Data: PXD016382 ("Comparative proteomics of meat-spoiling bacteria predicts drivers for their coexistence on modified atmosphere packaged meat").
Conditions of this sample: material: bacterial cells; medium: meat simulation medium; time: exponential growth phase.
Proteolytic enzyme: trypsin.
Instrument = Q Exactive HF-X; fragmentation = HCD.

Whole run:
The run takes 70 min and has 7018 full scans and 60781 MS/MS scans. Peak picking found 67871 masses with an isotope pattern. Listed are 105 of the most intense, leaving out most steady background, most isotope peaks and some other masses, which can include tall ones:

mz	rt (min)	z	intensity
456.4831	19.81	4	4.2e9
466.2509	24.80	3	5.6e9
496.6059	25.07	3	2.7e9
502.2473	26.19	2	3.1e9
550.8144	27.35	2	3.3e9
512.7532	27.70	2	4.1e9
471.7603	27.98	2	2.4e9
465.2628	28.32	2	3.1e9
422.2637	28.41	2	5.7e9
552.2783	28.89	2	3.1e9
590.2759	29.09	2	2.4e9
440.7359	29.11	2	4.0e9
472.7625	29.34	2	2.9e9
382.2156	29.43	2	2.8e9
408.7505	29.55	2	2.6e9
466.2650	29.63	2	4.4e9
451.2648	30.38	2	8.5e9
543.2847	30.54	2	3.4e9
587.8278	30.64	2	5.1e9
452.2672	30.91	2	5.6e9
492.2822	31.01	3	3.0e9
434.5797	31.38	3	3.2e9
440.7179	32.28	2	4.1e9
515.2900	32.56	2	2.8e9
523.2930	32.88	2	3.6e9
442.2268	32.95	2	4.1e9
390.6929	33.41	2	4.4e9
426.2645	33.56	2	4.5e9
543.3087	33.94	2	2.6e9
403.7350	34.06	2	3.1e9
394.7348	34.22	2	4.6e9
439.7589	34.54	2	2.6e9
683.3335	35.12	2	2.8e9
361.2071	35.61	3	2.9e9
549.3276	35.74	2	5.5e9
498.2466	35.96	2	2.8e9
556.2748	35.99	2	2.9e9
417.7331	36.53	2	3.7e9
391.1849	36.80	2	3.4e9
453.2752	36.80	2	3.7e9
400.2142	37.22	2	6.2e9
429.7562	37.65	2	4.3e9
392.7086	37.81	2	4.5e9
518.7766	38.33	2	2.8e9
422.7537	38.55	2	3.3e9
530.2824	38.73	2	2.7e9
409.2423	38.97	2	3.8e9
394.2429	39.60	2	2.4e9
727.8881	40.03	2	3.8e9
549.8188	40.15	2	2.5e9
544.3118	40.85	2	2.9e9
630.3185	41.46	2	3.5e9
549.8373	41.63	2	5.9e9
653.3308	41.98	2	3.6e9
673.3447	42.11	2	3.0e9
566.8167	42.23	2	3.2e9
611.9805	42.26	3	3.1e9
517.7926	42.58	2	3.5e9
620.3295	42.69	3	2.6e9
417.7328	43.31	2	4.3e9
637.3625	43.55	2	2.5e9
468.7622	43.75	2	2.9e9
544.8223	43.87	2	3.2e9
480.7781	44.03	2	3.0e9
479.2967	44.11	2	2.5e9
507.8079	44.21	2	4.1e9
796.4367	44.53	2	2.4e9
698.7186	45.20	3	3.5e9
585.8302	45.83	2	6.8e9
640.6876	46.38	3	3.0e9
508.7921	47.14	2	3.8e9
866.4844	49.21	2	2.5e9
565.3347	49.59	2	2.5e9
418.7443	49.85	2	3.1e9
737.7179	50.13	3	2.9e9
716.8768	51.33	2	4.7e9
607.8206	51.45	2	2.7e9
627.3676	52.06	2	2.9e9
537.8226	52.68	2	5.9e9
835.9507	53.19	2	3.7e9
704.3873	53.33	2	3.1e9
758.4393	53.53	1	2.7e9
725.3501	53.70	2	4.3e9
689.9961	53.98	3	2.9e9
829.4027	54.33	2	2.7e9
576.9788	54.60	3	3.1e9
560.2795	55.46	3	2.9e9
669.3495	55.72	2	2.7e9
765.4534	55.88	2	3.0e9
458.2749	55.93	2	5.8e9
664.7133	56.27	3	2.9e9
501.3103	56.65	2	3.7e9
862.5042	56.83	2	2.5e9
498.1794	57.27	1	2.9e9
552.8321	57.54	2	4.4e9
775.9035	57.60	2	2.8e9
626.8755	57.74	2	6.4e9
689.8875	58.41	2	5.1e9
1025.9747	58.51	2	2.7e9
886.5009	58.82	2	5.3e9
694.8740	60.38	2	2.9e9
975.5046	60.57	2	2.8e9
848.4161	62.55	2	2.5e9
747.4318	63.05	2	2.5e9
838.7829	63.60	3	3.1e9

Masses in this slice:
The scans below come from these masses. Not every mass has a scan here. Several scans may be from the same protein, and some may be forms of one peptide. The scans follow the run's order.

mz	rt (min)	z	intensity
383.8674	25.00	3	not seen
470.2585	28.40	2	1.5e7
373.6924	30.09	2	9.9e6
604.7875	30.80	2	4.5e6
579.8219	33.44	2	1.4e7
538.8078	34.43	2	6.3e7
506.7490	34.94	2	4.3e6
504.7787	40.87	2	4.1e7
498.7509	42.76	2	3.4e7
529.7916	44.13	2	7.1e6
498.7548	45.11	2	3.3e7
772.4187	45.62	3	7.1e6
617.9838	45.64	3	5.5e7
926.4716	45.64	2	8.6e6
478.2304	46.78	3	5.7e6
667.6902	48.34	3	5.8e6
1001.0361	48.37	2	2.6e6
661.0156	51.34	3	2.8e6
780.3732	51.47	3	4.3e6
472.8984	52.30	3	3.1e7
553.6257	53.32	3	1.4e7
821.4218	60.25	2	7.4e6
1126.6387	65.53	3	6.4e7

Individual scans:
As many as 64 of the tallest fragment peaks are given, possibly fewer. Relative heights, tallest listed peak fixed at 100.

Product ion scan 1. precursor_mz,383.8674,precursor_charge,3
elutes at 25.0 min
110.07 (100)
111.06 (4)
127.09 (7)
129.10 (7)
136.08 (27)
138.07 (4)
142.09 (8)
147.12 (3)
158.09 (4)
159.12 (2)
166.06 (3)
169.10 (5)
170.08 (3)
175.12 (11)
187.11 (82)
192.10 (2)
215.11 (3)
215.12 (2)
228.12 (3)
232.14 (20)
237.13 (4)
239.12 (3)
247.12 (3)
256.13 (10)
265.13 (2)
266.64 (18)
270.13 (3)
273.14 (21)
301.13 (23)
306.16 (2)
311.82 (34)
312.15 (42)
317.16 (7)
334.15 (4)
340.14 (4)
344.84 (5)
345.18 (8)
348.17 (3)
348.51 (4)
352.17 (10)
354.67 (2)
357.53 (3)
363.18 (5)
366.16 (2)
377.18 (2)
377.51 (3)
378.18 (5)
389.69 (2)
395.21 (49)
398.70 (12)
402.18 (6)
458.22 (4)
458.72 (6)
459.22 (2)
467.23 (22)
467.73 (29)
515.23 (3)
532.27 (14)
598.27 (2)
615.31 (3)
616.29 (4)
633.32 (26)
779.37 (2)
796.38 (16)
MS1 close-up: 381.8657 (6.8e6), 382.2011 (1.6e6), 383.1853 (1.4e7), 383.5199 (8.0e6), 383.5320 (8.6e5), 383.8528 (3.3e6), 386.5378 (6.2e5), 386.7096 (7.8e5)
Explained peaks: nothing assigned
Peptide: no reliable match

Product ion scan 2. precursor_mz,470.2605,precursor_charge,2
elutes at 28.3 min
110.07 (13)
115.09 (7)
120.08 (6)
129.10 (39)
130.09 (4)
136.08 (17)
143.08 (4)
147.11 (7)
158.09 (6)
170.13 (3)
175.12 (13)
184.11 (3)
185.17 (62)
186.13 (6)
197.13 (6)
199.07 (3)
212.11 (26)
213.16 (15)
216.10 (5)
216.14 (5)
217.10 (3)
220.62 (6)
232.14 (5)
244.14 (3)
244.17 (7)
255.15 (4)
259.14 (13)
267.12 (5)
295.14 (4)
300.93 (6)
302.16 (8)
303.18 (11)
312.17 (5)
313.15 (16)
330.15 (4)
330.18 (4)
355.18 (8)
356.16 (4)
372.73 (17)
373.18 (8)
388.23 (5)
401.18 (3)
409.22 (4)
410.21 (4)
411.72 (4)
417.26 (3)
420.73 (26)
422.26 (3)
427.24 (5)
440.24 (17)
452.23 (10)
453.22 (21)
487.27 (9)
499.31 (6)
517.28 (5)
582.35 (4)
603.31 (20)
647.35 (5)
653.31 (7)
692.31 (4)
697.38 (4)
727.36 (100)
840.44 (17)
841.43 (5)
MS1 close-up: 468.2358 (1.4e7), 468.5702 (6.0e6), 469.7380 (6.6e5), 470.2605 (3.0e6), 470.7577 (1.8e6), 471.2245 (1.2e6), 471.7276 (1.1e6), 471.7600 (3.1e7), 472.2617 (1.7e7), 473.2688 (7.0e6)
Explained peaks: nothing assigned
Peptide: unknown

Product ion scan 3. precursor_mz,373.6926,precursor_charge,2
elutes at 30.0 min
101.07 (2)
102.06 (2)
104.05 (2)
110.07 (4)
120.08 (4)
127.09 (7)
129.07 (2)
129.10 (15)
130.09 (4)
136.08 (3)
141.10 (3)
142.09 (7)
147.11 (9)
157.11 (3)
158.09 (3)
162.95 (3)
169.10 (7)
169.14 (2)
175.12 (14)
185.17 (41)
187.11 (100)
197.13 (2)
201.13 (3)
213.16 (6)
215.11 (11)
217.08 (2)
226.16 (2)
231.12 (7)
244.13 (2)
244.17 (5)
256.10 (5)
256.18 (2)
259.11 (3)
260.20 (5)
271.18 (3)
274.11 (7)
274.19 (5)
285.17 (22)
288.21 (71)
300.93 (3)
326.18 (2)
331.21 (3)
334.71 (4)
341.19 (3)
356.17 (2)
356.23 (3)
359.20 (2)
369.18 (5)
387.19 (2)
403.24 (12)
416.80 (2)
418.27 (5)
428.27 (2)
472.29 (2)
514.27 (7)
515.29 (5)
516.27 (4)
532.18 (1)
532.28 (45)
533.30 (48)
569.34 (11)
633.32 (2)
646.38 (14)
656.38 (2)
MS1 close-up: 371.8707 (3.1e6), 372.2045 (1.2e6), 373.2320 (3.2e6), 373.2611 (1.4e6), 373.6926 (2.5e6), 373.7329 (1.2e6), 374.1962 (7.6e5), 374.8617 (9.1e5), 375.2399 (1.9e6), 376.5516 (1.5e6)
Explained peaks: nothing assigned
Peptide: none found

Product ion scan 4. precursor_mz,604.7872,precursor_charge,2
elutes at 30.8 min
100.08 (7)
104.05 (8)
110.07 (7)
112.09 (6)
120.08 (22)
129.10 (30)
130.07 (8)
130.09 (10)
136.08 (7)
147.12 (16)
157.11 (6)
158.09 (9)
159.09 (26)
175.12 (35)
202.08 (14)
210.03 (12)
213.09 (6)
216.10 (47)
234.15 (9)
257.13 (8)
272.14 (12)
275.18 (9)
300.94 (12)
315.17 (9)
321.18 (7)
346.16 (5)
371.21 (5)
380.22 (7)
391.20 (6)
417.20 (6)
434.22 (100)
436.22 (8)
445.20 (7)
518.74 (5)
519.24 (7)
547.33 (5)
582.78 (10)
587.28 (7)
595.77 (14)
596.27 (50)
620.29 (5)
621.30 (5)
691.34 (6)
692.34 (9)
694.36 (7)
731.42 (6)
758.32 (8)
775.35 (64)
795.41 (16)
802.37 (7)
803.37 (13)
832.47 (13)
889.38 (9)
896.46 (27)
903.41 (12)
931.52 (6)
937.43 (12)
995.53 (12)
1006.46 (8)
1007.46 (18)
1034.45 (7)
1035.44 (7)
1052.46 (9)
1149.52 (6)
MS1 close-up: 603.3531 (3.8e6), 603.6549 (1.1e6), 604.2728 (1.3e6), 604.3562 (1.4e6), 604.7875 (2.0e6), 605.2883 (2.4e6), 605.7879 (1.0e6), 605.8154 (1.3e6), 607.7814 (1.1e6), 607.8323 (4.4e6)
Explained peaks: 175.12 is y1; 434.22 is y4; 937.43 is y9; 1052.46 is y10; 272.14 is b2; 371.21 is b3; 775.35 is b7; 903.41 is b9; 1034.45 is b10; 157.11 is y1-H2O; 158.09 is y1-NH3; 346.16 is y3-NH3; 417.20 is y4-NH3; 1035.44 is y10-NH3; 758.32 is b7-NH3; 1006.46 is a10; 595.77 is precursor-H2O++; 596.27 is precursor-NH3++; 104.05 is immonium M; 112.09 is immonium R-NH3
Peptide: RDVTGMDAGMR
Match probability: 99%
Runners-up: none
Source protein: Bax inhibitor-1/YccA family protein (KIJ07_04210, A0ABS7V2M1)

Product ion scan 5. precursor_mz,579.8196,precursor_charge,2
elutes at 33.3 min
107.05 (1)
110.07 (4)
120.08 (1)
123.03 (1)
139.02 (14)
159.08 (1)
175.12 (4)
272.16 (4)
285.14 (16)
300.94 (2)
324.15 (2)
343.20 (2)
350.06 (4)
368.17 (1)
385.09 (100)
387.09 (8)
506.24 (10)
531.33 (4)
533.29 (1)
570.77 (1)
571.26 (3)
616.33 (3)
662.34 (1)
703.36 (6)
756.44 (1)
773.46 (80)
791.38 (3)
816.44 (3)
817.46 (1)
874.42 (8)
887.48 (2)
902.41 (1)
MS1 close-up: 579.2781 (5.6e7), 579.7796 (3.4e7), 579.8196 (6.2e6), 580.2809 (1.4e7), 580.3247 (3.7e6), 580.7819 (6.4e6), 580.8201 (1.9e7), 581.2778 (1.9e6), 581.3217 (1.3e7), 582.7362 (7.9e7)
Explained peaks: 175.12 is y1; 616.33 is y6; 703.36 is y7; 816.44 is y8; 887.48 is y9; 159.08 is b2; 272.16 is b3; 343.20 is b4
Peptide: SALALSGGQAQR
Match probability: 90%
Runners-up: none
Source protein: Phosphate ABC transporter ATP-binding protein (pstB, A0AB35FYI5)

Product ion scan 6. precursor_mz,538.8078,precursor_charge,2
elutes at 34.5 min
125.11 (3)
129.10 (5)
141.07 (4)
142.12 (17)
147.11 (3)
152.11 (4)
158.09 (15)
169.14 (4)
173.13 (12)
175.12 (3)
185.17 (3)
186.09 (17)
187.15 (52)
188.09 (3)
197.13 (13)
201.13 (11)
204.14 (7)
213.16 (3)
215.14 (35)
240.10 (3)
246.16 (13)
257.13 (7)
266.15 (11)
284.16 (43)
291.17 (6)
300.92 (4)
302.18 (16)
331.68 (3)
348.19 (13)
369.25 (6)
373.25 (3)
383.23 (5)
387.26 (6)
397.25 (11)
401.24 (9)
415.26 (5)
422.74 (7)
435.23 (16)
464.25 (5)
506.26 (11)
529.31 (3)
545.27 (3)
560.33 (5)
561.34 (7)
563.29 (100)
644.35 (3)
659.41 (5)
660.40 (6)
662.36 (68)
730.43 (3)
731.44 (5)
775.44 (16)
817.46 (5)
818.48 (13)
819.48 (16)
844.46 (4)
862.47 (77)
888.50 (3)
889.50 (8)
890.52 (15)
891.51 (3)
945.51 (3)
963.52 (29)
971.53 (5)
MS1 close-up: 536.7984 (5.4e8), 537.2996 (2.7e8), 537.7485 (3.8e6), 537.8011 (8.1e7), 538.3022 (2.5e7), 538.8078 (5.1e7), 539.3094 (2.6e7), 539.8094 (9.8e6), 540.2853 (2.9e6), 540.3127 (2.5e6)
Explained peaks: 147.11 is y1; 204.14 is y2; 291.17 is y3; 348.19 is y4; 435.23 is y5; 506.26 is y6; 563.29 is y7; 662.36 is y8; 331.68 is y8++; 775.44 is y9; 862.47 is y10; 963.52 is y11; 215.14 is b2; 302.18 is b3; 415.26 is b4; 129.10 is y1-H2O; 545.27 is y7-H2O; 644.35 is y8-H2O; 844.46 is y10-H2O; 422.74 is y10-H2O++; 945.51 is y11-H2O; 197.13 is b2-H2O; 284.16 is b3-H2O; 397.25 is b4-H2O; 187.15 is a2; 387.26 is a4; 173.13 is internal SL-CO; 185.17 is internal LV-CO; 201.13 is internal SL; 213.16 is internal LV; 401.24 is internal TSLV
Peptide: ITSLVGASGSGK
Match probability: 99%
Runners-up: none
Source protein: Phosphate ABC transporter ATP-binding protein (pstB, A0AB35FYI5)

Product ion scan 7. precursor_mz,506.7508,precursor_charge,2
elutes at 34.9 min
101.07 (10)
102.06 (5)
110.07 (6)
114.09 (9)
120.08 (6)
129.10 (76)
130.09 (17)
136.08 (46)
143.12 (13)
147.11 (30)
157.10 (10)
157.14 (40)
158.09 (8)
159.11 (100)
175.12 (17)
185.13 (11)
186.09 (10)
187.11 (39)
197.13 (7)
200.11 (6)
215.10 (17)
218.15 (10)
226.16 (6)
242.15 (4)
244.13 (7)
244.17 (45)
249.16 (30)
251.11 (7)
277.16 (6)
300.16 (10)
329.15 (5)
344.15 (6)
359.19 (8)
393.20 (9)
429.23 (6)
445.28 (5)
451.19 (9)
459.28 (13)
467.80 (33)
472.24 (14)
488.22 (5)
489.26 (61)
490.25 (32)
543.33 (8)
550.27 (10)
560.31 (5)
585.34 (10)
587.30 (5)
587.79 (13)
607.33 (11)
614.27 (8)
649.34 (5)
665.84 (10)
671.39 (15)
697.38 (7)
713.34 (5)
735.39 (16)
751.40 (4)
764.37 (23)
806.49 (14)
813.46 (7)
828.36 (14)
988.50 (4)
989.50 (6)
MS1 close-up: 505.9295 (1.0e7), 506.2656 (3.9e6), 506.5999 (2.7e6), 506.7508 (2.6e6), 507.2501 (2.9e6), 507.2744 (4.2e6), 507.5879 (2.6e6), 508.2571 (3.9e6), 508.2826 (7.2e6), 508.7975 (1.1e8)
Explained peaks: 175.12 is y1; 614.27 is y4; 713.34 is y5; 828.36 is y6; 185.13 is b2; 300.16 is b3; 158.09 is y1-NH3; 550.27 is y4-CH4SO; 649.34 is y5-CH4SO; 764.37 is y6-CH4SO; 157.14 is a2; 102.06 is immonium E; 136.08 is immonium Y
Peptide: AIDVYEM(+15.99)R
Match probability: 99%
Runners-up: none
Source protein: Phosphate ABC transporter ATP-binding protein (pstB, A0AB35FYI5)
Likely co-fragmented peptide: SVGVGQYQHDLNAK (3+), giving 147.11 is y1; 187.11 is b2; 218.15 is y2; 244.13 is b3; 445.28 is y4; 560.31 is y5; 988.50 is y8

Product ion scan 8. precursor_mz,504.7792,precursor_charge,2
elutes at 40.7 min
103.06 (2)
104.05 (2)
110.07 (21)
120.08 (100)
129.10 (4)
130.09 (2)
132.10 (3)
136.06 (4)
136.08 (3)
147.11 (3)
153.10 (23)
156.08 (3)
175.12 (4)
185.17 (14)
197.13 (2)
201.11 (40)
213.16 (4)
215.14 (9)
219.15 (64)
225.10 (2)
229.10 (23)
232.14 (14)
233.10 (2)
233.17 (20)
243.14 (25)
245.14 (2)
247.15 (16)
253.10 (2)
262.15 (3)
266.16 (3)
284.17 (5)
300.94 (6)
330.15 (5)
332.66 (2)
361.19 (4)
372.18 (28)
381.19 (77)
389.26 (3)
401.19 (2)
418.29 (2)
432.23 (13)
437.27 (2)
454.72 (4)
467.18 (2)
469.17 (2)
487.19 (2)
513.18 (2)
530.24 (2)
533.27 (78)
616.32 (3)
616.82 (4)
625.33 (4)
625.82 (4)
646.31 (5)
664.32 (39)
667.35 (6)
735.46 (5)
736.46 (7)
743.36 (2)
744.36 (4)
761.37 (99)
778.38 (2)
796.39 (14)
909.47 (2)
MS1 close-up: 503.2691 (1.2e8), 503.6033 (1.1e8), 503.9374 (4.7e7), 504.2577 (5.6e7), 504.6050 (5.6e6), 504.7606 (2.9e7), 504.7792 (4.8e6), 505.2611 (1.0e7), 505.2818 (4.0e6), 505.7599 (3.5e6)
Explained peaks: 175.12 is y1; 389.26 is y3; 667.35 is y5; 796.39 is y6; 909.47 is y7; 213.16 is b2; 778.38 is y6-H2O; 185.17 is a2; 136.08 is immonium Y
Peptide: VIEYDLTR
Match probability: 75%
Runners-up: none
Source protein: Phosphate ABC transporter ATP-binding protein (pstB, A0AB35FYI5), if the peptide is right
Likely co-fragmented peptide: VFPMTAEGR (2+), giving 232.14 is y2; 247.15 is b2; 361.19 is y3; 432.23 is y4; 533.27 is y5; 664.32 is y6; 761.37 is y7

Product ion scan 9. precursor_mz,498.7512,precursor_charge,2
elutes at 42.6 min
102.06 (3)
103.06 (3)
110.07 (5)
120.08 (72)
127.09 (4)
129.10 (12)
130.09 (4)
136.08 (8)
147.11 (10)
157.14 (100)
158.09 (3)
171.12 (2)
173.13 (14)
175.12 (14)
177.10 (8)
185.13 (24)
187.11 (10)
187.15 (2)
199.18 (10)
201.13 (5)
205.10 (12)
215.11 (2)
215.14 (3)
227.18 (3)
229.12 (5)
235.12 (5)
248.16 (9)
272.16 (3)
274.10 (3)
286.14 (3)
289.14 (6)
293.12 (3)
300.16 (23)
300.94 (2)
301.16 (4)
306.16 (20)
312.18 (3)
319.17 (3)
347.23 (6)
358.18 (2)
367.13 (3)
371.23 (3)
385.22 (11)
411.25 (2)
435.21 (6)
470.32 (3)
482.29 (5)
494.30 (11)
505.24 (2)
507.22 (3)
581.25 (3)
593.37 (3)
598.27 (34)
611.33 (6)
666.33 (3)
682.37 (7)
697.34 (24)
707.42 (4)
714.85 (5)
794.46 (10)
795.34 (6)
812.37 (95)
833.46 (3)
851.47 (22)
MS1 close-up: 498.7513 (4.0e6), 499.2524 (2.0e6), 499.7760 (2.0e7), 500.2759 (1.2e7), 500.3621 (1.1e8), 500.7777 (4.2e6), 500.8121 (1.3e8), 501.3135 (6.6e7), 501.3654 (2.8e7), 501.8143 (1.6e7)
Relative to scan 7, the neutral mass is about 16.00 Da lighter. Shared peaks include scan 7's b2, b3 and y1. Moved by the same mass: that scan's y4 to 598.27, y5 to 697.34, y6 to 812.37.
Explained peaks: 175.12 is y1; 306.16 is y2; 435.21 is y3; 598.27 is y4; 697.34 is y5; 812.37 is y6; 185.13 is b2; 300.16 is b3; 158.09 is y1-NH3; 289.14 is y2-NH3; 581.25 is y4-NH3; 795.34 is y6-NH3; 157.14 is a2; 272.16 is a3; 187.11 is internal DV-CO; 201.13 is internal ID-CO; 215.11 is internal DV; 229.12 is internal ID; 293.12 is internal YE; 507.22 is internal DVYE; 102.06 is immonium E; 136.08 is immonium Y
Peptide: AIDVYEMR
Match probability: 99%
Runners-up: none
Source protein: Phosphate ABC transporter ATP-binding protein (pstB, A0AB35FYI5)
Likely co-fragmented peptide: LLENDDLAEAVHR (3+), giving 227.18 is b2; 411.25 is y3; 482.29 is y4; 611.33 is y5; 682.37 is y6

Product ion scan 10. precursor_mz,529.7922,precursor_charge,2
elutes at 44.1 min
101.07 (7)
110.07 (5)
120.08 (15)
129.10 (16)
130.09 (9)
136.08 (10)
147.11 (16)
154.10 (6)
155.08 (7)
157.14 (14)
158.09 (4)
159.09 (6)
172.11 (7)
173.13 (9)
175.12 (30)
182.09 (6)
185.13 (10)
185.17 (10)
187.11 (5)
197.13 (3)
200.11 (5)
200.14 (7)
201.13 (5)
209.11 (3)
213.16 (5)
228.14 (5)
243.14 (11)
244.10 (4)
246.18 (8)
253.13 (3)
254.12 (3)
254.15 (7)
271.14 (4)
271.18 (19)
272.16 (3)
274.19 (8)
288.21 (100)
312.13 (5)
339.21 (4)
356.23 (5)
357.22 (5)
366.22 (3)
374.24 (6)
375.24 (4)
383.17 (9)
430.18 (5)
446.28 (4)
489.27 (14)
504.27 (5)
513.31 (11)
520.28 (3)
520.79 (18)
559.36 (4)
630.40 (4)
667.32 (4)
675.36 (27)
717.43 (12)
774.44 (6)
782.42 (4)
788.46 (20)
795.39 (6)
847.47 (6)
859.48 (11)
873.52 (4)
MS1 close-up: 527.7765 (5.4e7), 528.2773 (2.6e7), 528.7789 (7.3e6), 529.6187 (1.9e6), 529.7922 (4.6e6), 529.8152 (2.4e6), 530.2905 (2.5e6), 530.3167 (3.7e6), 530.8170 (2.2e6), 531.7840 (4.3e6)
Explained peaks: 147.11 is y1; 246.18 is y2; 374.24 is y3; 489.27 is y4; 675.36 is y5; 859.48 is y7; 200.11 is b2; 271.14 is b3; 129.10 is y1-H2O; 130.09 is y1-NH3; 357.22 is y3-NH3; 182.09 is b2-H2O; 253.13 is b3-H2O; 254.12 is b3-NH3; 366.22 is b4-H2O; 667.32 is b6-H2O; 795.39 is b7-H2O; 101.07 is a1; 172.11 is a2; 520.79 is precursor-H2O++; 430.18 is internal WDQ; 159.09 is immonium W
Peptide: QAALWDQVK
Match probability: 99%
Runners-up: none
Source protein: Phosphate ABC transporter ATP-binding protein (pstB, A0AB35FYI5)
Likely co-fragmented peptide: ASIASAIAVTR (2+), giving 175.12 is y1; 272.16 is b3; 375.24 is y3; 446.28 is y4; 559.36 is y5; 630.40 is y6; 717.43 is y7

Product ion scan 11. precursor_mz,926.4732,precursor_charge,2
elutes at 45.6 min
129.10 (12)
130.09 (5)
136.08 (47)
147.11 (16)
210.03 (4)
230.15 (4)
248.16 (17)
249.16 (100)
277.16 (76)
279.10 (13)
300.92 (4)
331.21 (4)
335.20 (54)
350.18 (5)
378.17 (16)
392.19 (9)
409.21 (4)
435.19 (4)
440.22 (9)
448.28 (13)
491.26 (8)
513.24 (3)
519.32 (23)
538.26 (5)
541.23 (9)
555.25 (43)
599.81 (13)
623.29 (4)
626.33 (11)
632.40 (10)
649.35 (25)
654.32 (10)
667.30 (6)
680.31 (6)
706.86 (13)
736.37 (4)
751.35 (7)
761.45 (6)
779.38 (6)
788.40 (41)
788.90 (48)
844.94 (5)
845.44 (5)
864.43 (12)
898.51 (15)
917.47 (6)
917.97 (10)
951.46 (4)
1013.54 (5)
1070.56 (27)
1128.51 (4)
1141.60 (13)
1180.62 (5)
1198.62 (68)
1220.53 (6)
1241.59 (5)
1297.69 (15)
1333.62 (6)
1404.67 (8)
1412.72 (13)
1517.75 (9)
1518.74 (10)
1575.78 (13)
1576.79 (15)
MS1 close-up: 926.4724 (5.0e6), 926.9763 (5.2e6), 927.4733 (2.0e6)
Explained peaks: 147.11 is y1; 248.16 is y2; 335.20 is y3; 448.28 is y4; 519.32 is y5; 632.40 is y6; 761.45 is y7; 898.51 is y8; 1013.54 is y9; 1070.56 is y10; 1141.60 is y11; 1198.62 is y12; 599.81 is y12++; 1297.69 is y13; 649.35 is y13++; 1412.72 is y14; 706.86 is y14++; 1575.78 is y15; 788.40 is y15++; 844.94 is y16++; 277.16 is b2; 440.22 is b3; 555.25 is b4; 654.32 is b5; 1220.53 is b11; 1333.62 is b12; 1404.67 is b13; 1517.75 is b14; 129.10 is y1-H2O; 130.09 is y1-NH3; 230.15 is y2-H2O; 1180.62 is y12-H2O; 779.38 is y15-H2O++; 249.16 is a2; 626.33 is a5; 917.47 is precursor-H2O++; 279.10 is internal YD; 378.17 is internal YDV; 392.19 is internal IYD; 435.19 is internal YDVG; 491.26 is internal IYDV; 136.08 is immonium Y; 788.90 is y15++ isotope; 845.44 is y16++ isotope; 917.97 is precursor-H2O++ isotope; 1518.74 is b14 isotope; 1576.79 is y15 isotope
Peptide: YIYDVGAGDHEIAISTK
Match probability: 99%
Runners-up: none
Source protein: Phosphate ABC transporter ATP-binding protein (pstB, A0AB35FYI5)

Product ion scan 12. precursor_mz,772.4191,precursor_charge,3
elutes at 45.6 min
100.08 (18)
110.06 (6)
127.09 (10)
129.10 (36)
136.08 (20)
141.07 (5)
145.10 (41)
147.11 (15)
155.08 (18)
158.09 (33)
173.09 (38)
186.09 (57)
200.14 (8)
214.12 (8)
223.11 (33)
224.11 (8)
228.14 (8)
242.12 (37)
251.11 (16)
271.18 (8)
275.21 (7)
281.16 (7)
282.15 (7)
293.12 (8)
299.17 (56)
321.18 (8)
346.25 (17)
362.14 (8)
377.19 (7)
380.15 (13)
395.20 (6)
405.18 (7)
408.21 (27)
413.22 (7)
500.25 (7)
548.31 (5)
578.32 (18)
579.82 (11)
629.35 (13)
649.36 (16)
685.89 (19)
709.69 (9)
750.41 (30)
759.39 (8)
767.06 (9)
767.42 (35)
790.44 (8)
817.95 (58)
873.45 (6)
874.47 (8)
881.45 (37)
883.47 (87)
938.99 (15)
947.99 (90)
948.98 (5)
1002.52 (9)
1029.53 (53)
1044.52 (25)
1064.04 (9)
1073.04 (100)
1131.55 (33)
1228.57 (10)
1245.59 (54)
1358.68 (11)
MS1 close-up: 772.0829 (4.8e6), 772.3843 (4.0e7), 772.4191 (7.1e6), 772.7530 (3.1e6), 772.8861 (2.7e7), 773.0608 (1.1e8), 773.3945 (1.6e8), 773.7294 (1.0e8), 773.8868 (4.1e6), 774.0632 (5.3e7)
Explained peaks: 873.45 is y7; 759.39 is y13++; 214.12 is b2; 158.09 is y1-NH3; 1245.59 is y10-NH3; 948.98 is b17-NH3++
Peptide: VNNIDLKPASEFITENKPER as its M+1 isotope
Match probability: 30%
Runners-up: none
Source protein: Phosphate ABC transporter ATP-binding protein (pstB, A0AB35FYI5), if the peptide is right

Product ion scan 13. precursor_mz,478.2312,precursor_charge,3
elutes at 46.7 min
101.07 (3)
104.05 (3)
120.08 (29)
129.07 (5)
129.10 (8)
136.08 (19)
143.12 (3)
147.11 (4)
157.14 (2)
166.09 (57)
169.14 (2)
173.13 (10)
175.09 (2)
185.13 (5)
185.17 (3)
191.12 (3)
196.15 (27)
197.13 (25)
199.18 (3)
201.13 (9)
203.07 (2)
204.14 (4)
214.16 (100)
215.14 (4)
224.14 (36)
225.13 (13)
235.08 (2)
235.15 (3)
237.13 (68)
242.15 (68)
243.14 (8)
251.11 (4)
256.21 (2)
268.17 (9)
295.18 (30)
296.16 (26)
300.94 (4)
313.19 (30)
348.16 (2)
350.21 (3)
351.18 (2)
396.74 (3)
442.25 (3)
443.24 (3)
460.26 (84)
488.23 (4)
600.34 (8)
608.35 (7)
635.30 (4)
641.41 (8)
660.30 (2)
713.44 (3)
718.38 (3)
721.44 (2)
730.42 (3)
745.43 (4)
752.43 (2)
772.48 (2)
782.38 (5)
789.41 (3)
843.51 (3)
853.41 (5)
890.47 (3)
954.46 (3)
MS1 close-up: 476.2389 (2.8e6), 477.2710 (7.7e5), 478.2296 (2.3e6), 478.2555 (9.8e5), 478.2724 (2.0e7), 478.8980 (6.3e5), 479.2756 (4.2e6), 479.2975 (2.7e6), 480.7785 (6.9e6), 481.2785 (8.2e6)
Explained peaks: 147.11 is y1; 204.14 is y2; 351.18 is y3; 488.23 is y4; 635.30 is y5; 782.38 is y6; 853.41 is y7; 954.46 is y8; 660.30 is y11++; 201.13 is b2; 129.10 is y1-H2O; 718.38 is y6-CH4SO; 789.41 is y7-CH4SO; 890.47 is y8-CH4SO; 173.13 is a2; 104.05 is immonium M; 120.08 is immonium F; 136.08 is immonium Y
Peptide: ISDYTAFFHM(+15.99)GK
Match probability: 90%
Runners-up: none
Source protein: Phosphate ABC transporter ATP-binding protein (pstB, A0AB35FYI5)

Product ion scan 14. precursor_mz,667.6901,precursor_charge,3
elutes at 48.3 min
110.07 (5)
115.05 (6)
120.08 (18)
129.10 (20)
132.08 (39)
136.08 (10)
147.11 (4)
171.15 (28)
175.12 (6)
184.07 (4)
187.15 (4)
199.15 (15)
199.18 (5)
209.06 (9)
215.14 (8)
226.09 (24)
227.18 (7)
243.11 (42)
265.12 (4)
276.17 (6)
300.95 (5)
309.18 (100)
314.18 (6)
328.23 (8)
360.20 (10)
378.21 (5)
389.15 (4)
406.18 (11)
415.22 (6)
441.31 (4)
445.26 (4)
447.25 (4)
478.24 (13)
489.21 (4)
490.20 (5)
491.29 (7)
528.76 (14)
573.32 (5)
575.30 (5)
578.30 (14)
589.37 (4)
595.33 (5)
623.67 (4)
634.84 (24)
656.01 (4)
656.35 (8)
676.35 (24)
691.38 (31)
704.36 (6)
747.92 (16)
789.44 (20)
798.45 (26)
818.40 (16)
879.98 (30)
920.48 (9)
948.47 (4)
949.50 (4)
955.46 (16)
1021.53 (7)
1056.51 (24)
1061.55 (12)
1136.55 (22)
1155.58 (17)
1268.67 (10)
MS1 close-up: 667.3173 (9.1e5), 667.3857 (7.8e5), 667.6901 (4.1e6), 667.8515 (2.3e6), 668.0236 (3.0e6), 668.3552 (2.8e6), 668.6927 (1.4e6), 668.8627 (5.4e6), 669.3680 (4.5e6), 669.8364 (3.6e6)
Explained peaks: 175.12 is y1; 445.26 is y4; 573.32 is y5; 704.36 is y6; 818.40 is y7; 955.46 is y8; 478.24 is y8++; 1056.51 is y9; 528.76 is y9++; 1155.58 is y10; 578.30 is y10++; 1268.67 is y11; 634.84 is y11++; 691.38 is y12++; 747.92 is y13++; 798.45 is y14++; 879.98 is y15++; 243.11 is b2; 406.18 is b3; 789.44 is y14-H2O++; 226.09 is b2-NH3; 389.15 is b3-NH3; 489.21 is b4-H2O; 490.20 is b4-NH3; 187.15 is internal TI-CO; 199.18 is internal II-CO; 215.14 is internal TI; 227.18 is internal II; 265.12 is internal YT; 328.23 is internal TII; 441.31 is internal TIII; 491.29 is internal YTII; 110.07 is immonium H; 136.08 is immonium Y
Peptide: NQYTIIIVTHNMQQAAR
Match probability: 99%
Runners-up: none
Source protein: Phosphate ABC transporter ATP-binding protein (pstB, A0AB35FYI5)

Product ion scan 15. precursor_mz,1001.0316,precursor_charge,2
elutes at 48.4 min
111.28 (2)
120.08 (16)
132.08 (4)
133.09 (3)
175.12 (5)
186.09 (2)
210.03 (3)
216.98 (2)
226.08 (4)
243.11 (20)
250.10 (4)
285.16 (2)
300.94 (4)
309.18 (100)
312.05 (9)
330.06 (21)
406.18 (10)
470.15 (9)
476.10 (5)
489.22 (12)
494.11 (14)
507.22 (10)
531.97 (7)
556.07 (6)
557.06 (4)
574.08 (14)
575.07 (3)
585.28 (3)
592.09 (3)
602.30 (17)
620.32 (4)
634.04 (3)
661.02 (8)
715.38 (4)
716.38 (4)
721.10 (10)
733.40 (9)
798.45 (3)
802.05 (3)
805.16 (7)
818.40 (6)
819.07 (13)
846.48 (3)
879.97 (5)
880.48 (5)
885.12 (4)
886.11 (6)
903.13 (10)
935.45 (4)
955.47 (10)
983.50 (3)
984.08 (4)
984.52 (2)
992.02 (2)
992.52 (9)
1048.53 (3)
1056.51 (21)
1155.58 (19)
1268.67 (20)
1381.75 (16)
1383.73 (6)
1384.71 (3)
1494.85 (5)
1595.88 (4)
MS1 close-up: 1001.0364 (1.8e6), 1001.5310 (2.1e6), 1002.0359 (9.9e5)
The same neutral mass as scan 14, at another charge and at about the same time. The peaks in common include that scan's y1, y7, y8, y9, y10, y11, y14++ and y15++.
Explained peaks: 175.12 is y1; 818.40 is y7; 955.47 is y8; 1056.51 is y9; 1155.58 is y10; 1268.67 is y11; 1381.75 is y12; 1595.88 is y14; 798.45 is y14++; 879.97 is y15++; 243.11 is b2; 406.18 is b3; 507.22 is b4; 733.40 is b6; 846.48 is b7; 226.08 is b2-NH3; 489.22 is b4-H2O; 602.30 is b5-H2O; 715.38 is b6-H2O; 992.02 is precursor-H2O++; 992.52 is precursor-NH3++
Peptide: NQYTIIIVTHNMQQAAR
Match probability: 99%
Runners-up: none
Source protein: Phosphate ABC transporter ATP-binding protein (pstB, A0AB35FYI5)

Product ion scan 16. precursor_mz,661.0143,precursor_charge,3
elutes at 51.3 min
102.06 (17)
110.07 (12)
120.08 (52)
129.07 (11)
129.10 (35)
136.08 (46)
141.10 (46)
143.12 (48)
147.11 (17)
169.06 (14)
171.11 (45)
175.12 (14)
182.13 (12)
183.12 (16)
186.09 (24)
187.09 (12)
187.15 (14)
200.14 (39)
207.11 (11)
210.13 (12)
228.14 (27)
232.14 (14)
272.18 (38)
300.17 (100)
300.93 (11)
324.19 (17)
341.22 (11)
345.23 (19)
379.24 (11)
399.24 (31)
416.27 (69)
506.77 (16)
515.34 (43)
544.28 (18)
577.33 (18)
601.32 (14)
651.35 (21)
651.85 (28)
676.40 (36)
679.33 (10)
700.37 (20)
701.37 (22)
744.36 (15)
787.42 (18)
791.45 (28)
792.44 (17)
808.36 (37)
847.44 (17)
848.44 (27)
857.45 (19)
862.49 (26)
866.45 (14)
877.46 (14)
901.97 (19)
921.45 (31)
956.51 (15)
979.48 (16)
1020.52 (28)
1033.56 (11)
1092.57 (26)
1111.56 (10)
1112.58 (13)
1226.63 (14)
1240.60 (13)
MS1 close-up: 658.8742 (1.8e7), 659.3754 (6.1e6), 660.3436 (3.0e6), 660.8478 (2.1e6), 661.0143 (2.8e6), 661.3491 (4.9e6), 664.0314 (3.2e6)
Explained peaks: 147.11 is y1; 577.33 is y5; 676.40 is y6; 1033.56 is y9; 186.09 is b2; 129.10 is y1-H2O; 169.06 is b2-NH3; 102.06 is immonium E; 136.08 is immonium Y
Peptide: GQYTKQELDEIVETSLK
Match probability: 90%
Runners-up: none
Source protein: Phosphate ABC transporter ATP-binding protein (pstB, A0AB35FYI5)

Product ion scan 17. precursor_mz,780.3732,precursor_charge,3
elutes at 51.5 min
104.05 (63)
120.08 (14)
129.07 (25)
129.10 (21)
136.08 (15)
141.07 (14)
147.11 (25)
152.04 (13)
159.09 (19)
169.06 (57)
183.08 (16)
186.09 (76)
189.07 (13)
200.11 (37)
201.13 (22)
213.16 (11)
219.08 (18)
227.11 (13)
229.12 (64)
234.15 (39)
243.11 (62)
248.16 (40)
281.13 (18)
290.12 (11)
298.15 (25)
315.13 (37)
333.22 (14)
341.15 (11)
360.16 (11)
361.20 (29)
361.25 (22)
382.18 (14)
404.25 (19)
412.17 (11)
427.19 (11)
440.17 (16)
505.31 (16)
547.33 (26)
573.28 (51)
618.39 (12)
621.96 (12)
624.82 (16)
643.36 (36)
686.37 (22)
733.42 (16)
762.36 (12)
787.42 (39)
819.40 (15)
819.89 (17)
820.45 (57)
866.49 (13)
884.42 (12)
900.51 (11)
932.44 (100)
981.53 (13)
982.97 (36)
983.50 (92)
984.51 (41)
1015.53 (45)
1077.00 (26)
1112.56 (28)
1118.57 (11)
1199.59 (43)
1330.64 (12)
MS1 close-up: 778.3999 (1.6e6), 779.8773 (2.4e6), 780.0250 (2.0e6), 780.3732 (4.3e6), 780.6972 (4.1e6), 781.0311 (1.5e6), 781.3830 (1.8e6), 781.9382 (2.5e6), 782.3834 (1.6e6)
Explained peaks: nothing assigned
Peptide: unidentified

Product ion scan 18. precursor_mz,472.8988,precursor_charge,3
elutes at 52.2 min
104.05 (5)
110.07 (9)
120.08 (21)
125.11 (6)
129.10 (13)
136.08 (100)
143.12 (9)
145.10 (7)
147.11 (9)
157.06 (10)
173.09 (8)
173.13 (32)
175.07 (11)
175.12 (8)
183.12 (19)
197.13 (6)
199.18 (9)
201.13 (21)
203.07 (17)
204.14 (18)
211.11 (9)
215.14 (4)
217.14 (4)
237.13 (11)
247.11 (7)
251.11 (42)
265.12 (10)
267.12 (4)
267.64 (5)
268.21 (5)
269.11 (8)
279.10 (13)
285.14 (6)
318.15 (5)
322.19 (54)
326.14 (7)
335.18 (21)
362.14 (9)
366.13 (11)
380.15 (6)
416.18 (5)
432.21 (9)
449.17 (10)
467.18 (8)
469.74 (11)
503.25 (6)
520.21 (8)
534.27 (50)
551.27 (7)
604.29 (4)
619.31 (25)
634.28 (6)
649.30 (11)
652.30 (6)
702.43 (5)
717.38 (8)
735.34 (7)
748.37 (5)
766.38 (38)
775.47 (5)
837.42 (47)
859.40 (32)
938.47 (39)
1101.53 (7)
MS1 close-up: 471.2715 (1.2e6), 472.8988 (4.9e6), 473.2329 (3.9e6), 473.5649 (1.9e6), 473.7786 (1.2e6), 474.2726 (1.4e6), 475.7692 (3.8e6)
Against scan 13, the neutral mass is about 16.00 Da lighter. The peaks in common include that scan's b2, y1 and y2. Shifted by that mass: that scan's y3 to 335.18, y5 to 619.31, y6 to 766.38, y7 to 837.42, y8 to 938.47.
Explained peaks: 147.11 is y1; 204.14 is y2; 335.18 is y3; 619.31 is y5; 766.38 is y6; 837.42 is y7; 938.47 is y8; 469.74 is y8++; 1101.53 is y9; 551.27 is y9++; 652.30 is y11++; 201.13 is b2; 129.10 is y1-H2O; 318.15 is y3-NH3; 183.12 is b2-H2O; 173.13 is a2; 145.10 is internal TA-CO; 173.09 is internal TA; 175.07 is internal SD-CO; 203.07 is internal SD; 237.13 is internal YT-CO; 247.11 is internal YT-H2O; 251.11 is internal DY-CO; 265.12 is internal YT; 269.11 is internal HM; 279.10 is internal DY; 285.14 is internal FH; 362.14 is internal DYT-H2O; 366.13 is internal SDY; 380.15 is internal DYT; 416.18 is internal FHM; 432.21 is internal FFH; 467.18 is internal SDYT; 503.25 is internal AFFH; 104.05 is immonium M; 110.07 is immonium H; 120.08 is immonium F; 136.08 is immonium Y
Peptide: ISDYTAFFHMGK
Match probability: 99%
Runners-up: none
Source protein: Phosphate ABC transporter ATP-binding protein (pstB, A0AB35FYI5)

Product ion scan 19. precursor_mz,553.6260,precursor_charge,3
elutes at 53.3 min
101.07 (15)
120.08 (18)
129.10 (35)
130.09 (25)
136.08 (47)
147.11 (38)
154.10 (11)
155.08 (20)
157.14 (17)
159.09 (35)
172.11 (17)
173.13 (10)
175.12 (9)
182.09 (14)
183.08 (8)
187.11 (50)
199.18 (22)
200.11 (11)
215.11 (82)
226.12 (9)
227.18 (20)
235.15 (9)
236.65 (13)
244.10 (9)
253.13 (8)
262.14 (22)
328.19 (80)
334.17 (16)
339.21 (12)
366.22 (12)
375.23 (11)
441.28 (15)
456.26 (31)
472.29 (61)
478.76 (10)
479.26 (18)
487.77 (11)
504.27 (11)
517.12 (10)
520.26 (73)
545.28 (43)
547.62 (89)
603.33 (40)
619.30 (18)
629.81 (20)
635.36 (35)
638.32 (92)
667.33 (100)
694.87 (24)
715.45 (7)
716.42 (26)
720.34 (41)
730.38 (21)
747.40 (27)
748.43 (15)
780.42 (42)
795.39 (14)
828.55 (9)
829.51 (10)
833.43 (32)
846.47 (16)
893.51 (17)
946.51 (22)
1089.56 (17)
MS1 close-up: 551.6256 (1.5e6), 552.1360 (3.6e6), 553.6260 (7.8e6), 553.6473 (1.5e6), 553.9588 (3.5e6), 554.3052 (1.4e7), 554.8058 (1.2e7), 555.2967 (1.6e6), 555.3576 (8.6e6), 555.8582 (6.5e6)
Against scan 10, the neutral mass is about 600.29 Da heavier. Shared peaks include scan 10's b2 and y1. Moved by the same mass: scan 10's y2 to 846.47 (y7 here), y4 to 1089.56 (y9 here).
Explained peaks: 147.11 is y1; 262.14 is y2; 504.27 is y4; 619.30 is y5; 747.40 is y6; 846.47 is y7; 487.77 is y8++; 1089.56 is y9; 545.28 is y9++; 638.32 is y10++; 694.87 is y11++; 730.38 is y12++; 200.11 is b2; 129.10 is y1-H2O; 130.09 is y1-NH3; 478.76 is y8-H2O++; 479.26 is y8-NH3++; 629.81 is y10-NH3++; 182.09 is b2-H2O; 183.08 is b2-NH3; 253.13 is b3-H2O; 366.22 is b4-H2O; 667.33 is b6-H2O; 795.39 is b7-H2O; 101.07 is a1; 172.11 is a2; 547.62 is precursor-H2O+++; 244.10 is internal DQ; 159.09 is immonium W
Peptide: QAALWDQVKDELDK
Match probability: 99%
Runners-up: none
Source protein: Phosphate ABC transporter ATP-binding protein (pstB, A0AB35FYI5)
Likely co-fragmented peptide: DVLLFPTM(+15.99)R (2+), giving 175.12 is y1; 215.11 is b2; 328.19 is b3; 441.28 is b4; 520.26 is y4; 780.42 is y6; 893.51 is y7

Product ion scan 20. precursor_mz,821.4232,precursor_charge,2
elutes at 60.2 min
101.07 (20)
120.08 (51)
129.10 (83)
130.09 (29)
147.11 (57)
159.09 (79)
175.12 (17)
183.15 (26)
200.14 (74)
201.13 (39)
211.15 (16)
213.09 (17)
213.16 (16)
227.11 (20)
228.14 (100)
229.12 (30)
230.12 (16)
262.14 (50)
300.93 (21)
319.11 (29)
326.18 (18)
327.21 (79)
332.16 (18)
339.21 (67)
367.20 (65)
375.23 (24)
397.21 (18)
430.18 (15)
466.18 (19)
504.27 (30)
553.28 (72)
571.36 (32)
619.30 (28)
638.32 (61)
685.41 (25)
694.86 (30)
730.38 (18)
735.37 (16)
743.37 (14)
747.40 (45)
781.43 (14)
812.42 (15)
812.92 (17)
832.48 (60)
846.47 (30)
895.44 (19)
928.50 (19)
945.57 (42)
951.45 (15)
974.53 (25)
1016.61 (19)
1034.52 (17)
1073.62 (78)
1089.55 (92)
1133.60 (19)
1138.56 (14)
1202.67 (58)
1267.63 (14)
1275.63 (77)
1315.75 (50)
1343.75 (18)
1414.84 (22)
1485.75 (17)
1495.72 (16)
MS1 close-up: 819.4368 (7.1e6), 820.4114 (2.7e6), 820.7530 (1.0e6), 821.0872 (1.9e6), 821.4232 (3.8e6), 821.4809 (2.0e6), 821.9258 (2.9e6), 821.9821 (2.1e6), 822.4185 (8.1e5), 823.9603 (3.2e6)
Against scan 19, this peptide measures about 17.02 Da lighter. Recurring here: that scan's y4, y5, y6, y7, y9, y10++, y11++ and y12++.
Explained peaks: 147.11 is y1; 262.14 is y2; 375.23 is y3; 504.27 is y4; 619.30 is y5; 747.40 is y6; 846.47 is y7; 974.53 is y8; 1089.55 is y9; 1275.63 is y10; 638.32 is y10++; 694.86 is y11++; 730.38 is y12++; 367.20 is b4; 553.28 is b5; 895.44 is b8; 1138.56 is b10; 1495.72 is b13; 129.10 is y1-H2O; 130.09 is y1-NH3; 339.21 is a4; 812.42 is precursor-H2O++; 430.18 is internal WDQ; 101.07 is immonium Q; 159.09 is immonium W; 812.92 is precursor-H2O++ isotope
Peptide: (-17.03)-QAALWDQVKDELDK
Match probability: 99%
Runners-up: none
Source protein: Phosphate ABC transporter ATP-binding protein (pstB, A0AB35FYI5)
Likely co-fragmented peptide: NIVLEGAIFNPSLVR (2+), giving 175.12 is y1; 228.14 is b2; 327.21 is b3; 571.36 is y5; 832.48 is y7; 945.57 is y8; 1016.61 is y9; 1073.62 is y10; 1202.67 is y11; 1315.75 is y12

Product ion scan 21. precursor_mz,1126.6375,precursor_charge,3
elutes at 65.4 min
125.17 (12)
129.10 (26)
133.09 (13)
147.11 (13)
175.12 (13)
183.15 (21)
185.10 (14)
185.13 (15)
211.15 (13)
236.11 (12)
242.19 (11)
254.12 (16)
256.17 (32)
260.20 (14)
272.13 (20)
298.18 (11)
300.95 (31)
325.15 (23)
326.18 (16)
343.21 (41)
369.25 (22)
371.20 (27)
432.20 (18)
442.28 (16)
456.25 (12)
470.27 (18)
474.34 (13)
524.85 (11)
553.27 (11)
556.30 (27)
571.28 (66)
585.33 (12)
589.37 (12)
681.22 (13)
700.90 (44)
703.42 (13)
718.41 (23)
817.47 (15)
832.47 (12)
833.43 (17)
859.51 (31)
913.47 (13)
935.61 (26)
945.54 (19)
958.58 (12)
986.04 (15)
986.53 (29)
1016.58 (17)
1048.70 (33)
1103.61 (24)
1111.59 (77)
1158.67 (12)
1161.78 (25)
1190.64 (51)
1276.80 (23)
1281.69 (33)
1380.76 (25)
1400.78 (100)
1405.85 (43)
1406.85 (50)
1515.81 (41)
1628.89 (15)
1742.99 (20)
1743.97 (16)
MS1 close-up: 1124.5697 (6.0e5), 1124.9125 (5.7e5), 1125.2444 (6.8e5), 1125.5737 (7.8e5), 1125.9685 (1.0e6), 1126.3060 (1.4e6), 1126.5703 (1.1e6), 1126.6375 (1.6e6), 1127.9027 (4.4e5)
Explained peaks: 147.11 is y1; 260.20 is y2; 474.34 is y4; 589.37 is y5; 718.41 is y6; 817.47 is y7; 945.54 is y8; 1016.58 is y9; 1103.61 is y10; 1190.64 is y11; 1400.78 is y13; 700.90 is y13++; 1515.81 is y14; 1628.89 is y15; 986.04 is y19++; 185.13 is b2; 256.17 is b3; 369.25 is b4; 935.61 is b9; 1048.70 is b10; 524.85 is b10++; 1161.78 is b11; 1276.80 is b12; 1405.85 is b13; 703.42 is b13++; 129.10 is y1-H2O; 242.19 is y2-H2O; 183.15 is internal PI-CO; 185.10 is internal PS; 211.15 is internal PI; 254.12 is internal PSS-H2O; 272.13 is internal PSS; 298.18 is internal PIS; 326.18 is internal PDI; 456.25 is internal PSSAL; 571.28 is internal PSSALD; 1406.85 is b13 isotope
Peptide: ALALKPDILLLDEPSSALDPISSAQVEDTLLK as its M+2 isotope
Match probability: 99%
Runners-up: none
Source protein: Phosphate ABC transporter ATP-binding protein (pstB, A0AB35FYI5)

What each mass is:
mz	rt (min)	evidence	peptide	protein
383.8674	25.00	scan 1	unassigned	-
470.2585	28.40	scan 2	unassigned	-
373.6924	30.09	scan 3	unassigned	-
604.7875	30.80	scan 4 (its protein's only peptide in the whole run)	RDVTGMDAGMR	Bax inhibitor-1/YccA family protein (A0ABS7V2M1) (rests on one peptide)
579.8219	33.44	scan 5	SALALSGGQAQR	pstB
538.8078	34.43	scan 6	ITSLVGASGSGK	pstB
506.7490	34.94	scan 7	AIDVYEM(+15.99)R	pstB
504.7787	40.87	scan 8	VIEYDLTR (uncertain)	pstB, if the peptide is right
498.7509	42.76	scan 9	AIDVYEMR	pstB
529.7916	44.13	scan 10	QAALWDQVK	pstB
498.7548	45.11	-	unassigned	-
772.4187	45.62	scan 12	VNNIDLKPASEFITENKPER as its M+1 isotope (only a guess)	pstB, if the peptide is right
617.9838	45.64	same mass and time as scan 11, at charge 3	YIYDVGAGDHEIAISTK	pstB
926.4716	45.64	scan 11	YIYDVGAGDHEIAISTK	pstB
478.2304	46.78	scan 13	ISDYTAFFHM(+15.99)GK	pstB
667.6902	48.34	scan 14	NQYTIIIVTHNMQQAAR	pstB
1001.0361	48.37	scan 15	NQYTIIIVTHNMQQAAR	pstB
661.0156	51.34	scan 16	GQYTKQELDEIVETSLK	pstB
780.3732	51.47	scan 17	unassigned	-
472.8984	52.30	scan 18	ISDYTAFFHMGK	pstB
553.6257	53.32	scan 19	QAALWDQVKDELDK	pstB
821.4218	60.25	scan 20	(-17.03)-QAALWDQVKDELDK	pstB
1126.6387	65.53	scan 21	ALALKPDILLLDEPSSALDPISSAQVEDTLLK as its M+2 isotope	pstB

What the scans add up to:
- Scans 5, 6, 7, 9, 10, 11, 13, 14, 15, 16, 18, 19, 20 and 21: 10 peptides of Phosphate ABC transporter ATP-binding protein (pstB, A0AB35FYI5). These scans cover residues 22-38, 62-73, 105-112, 141-183, 189-220 and 223-251 of its 279 residues. Scans 8 and 12 may belong here too.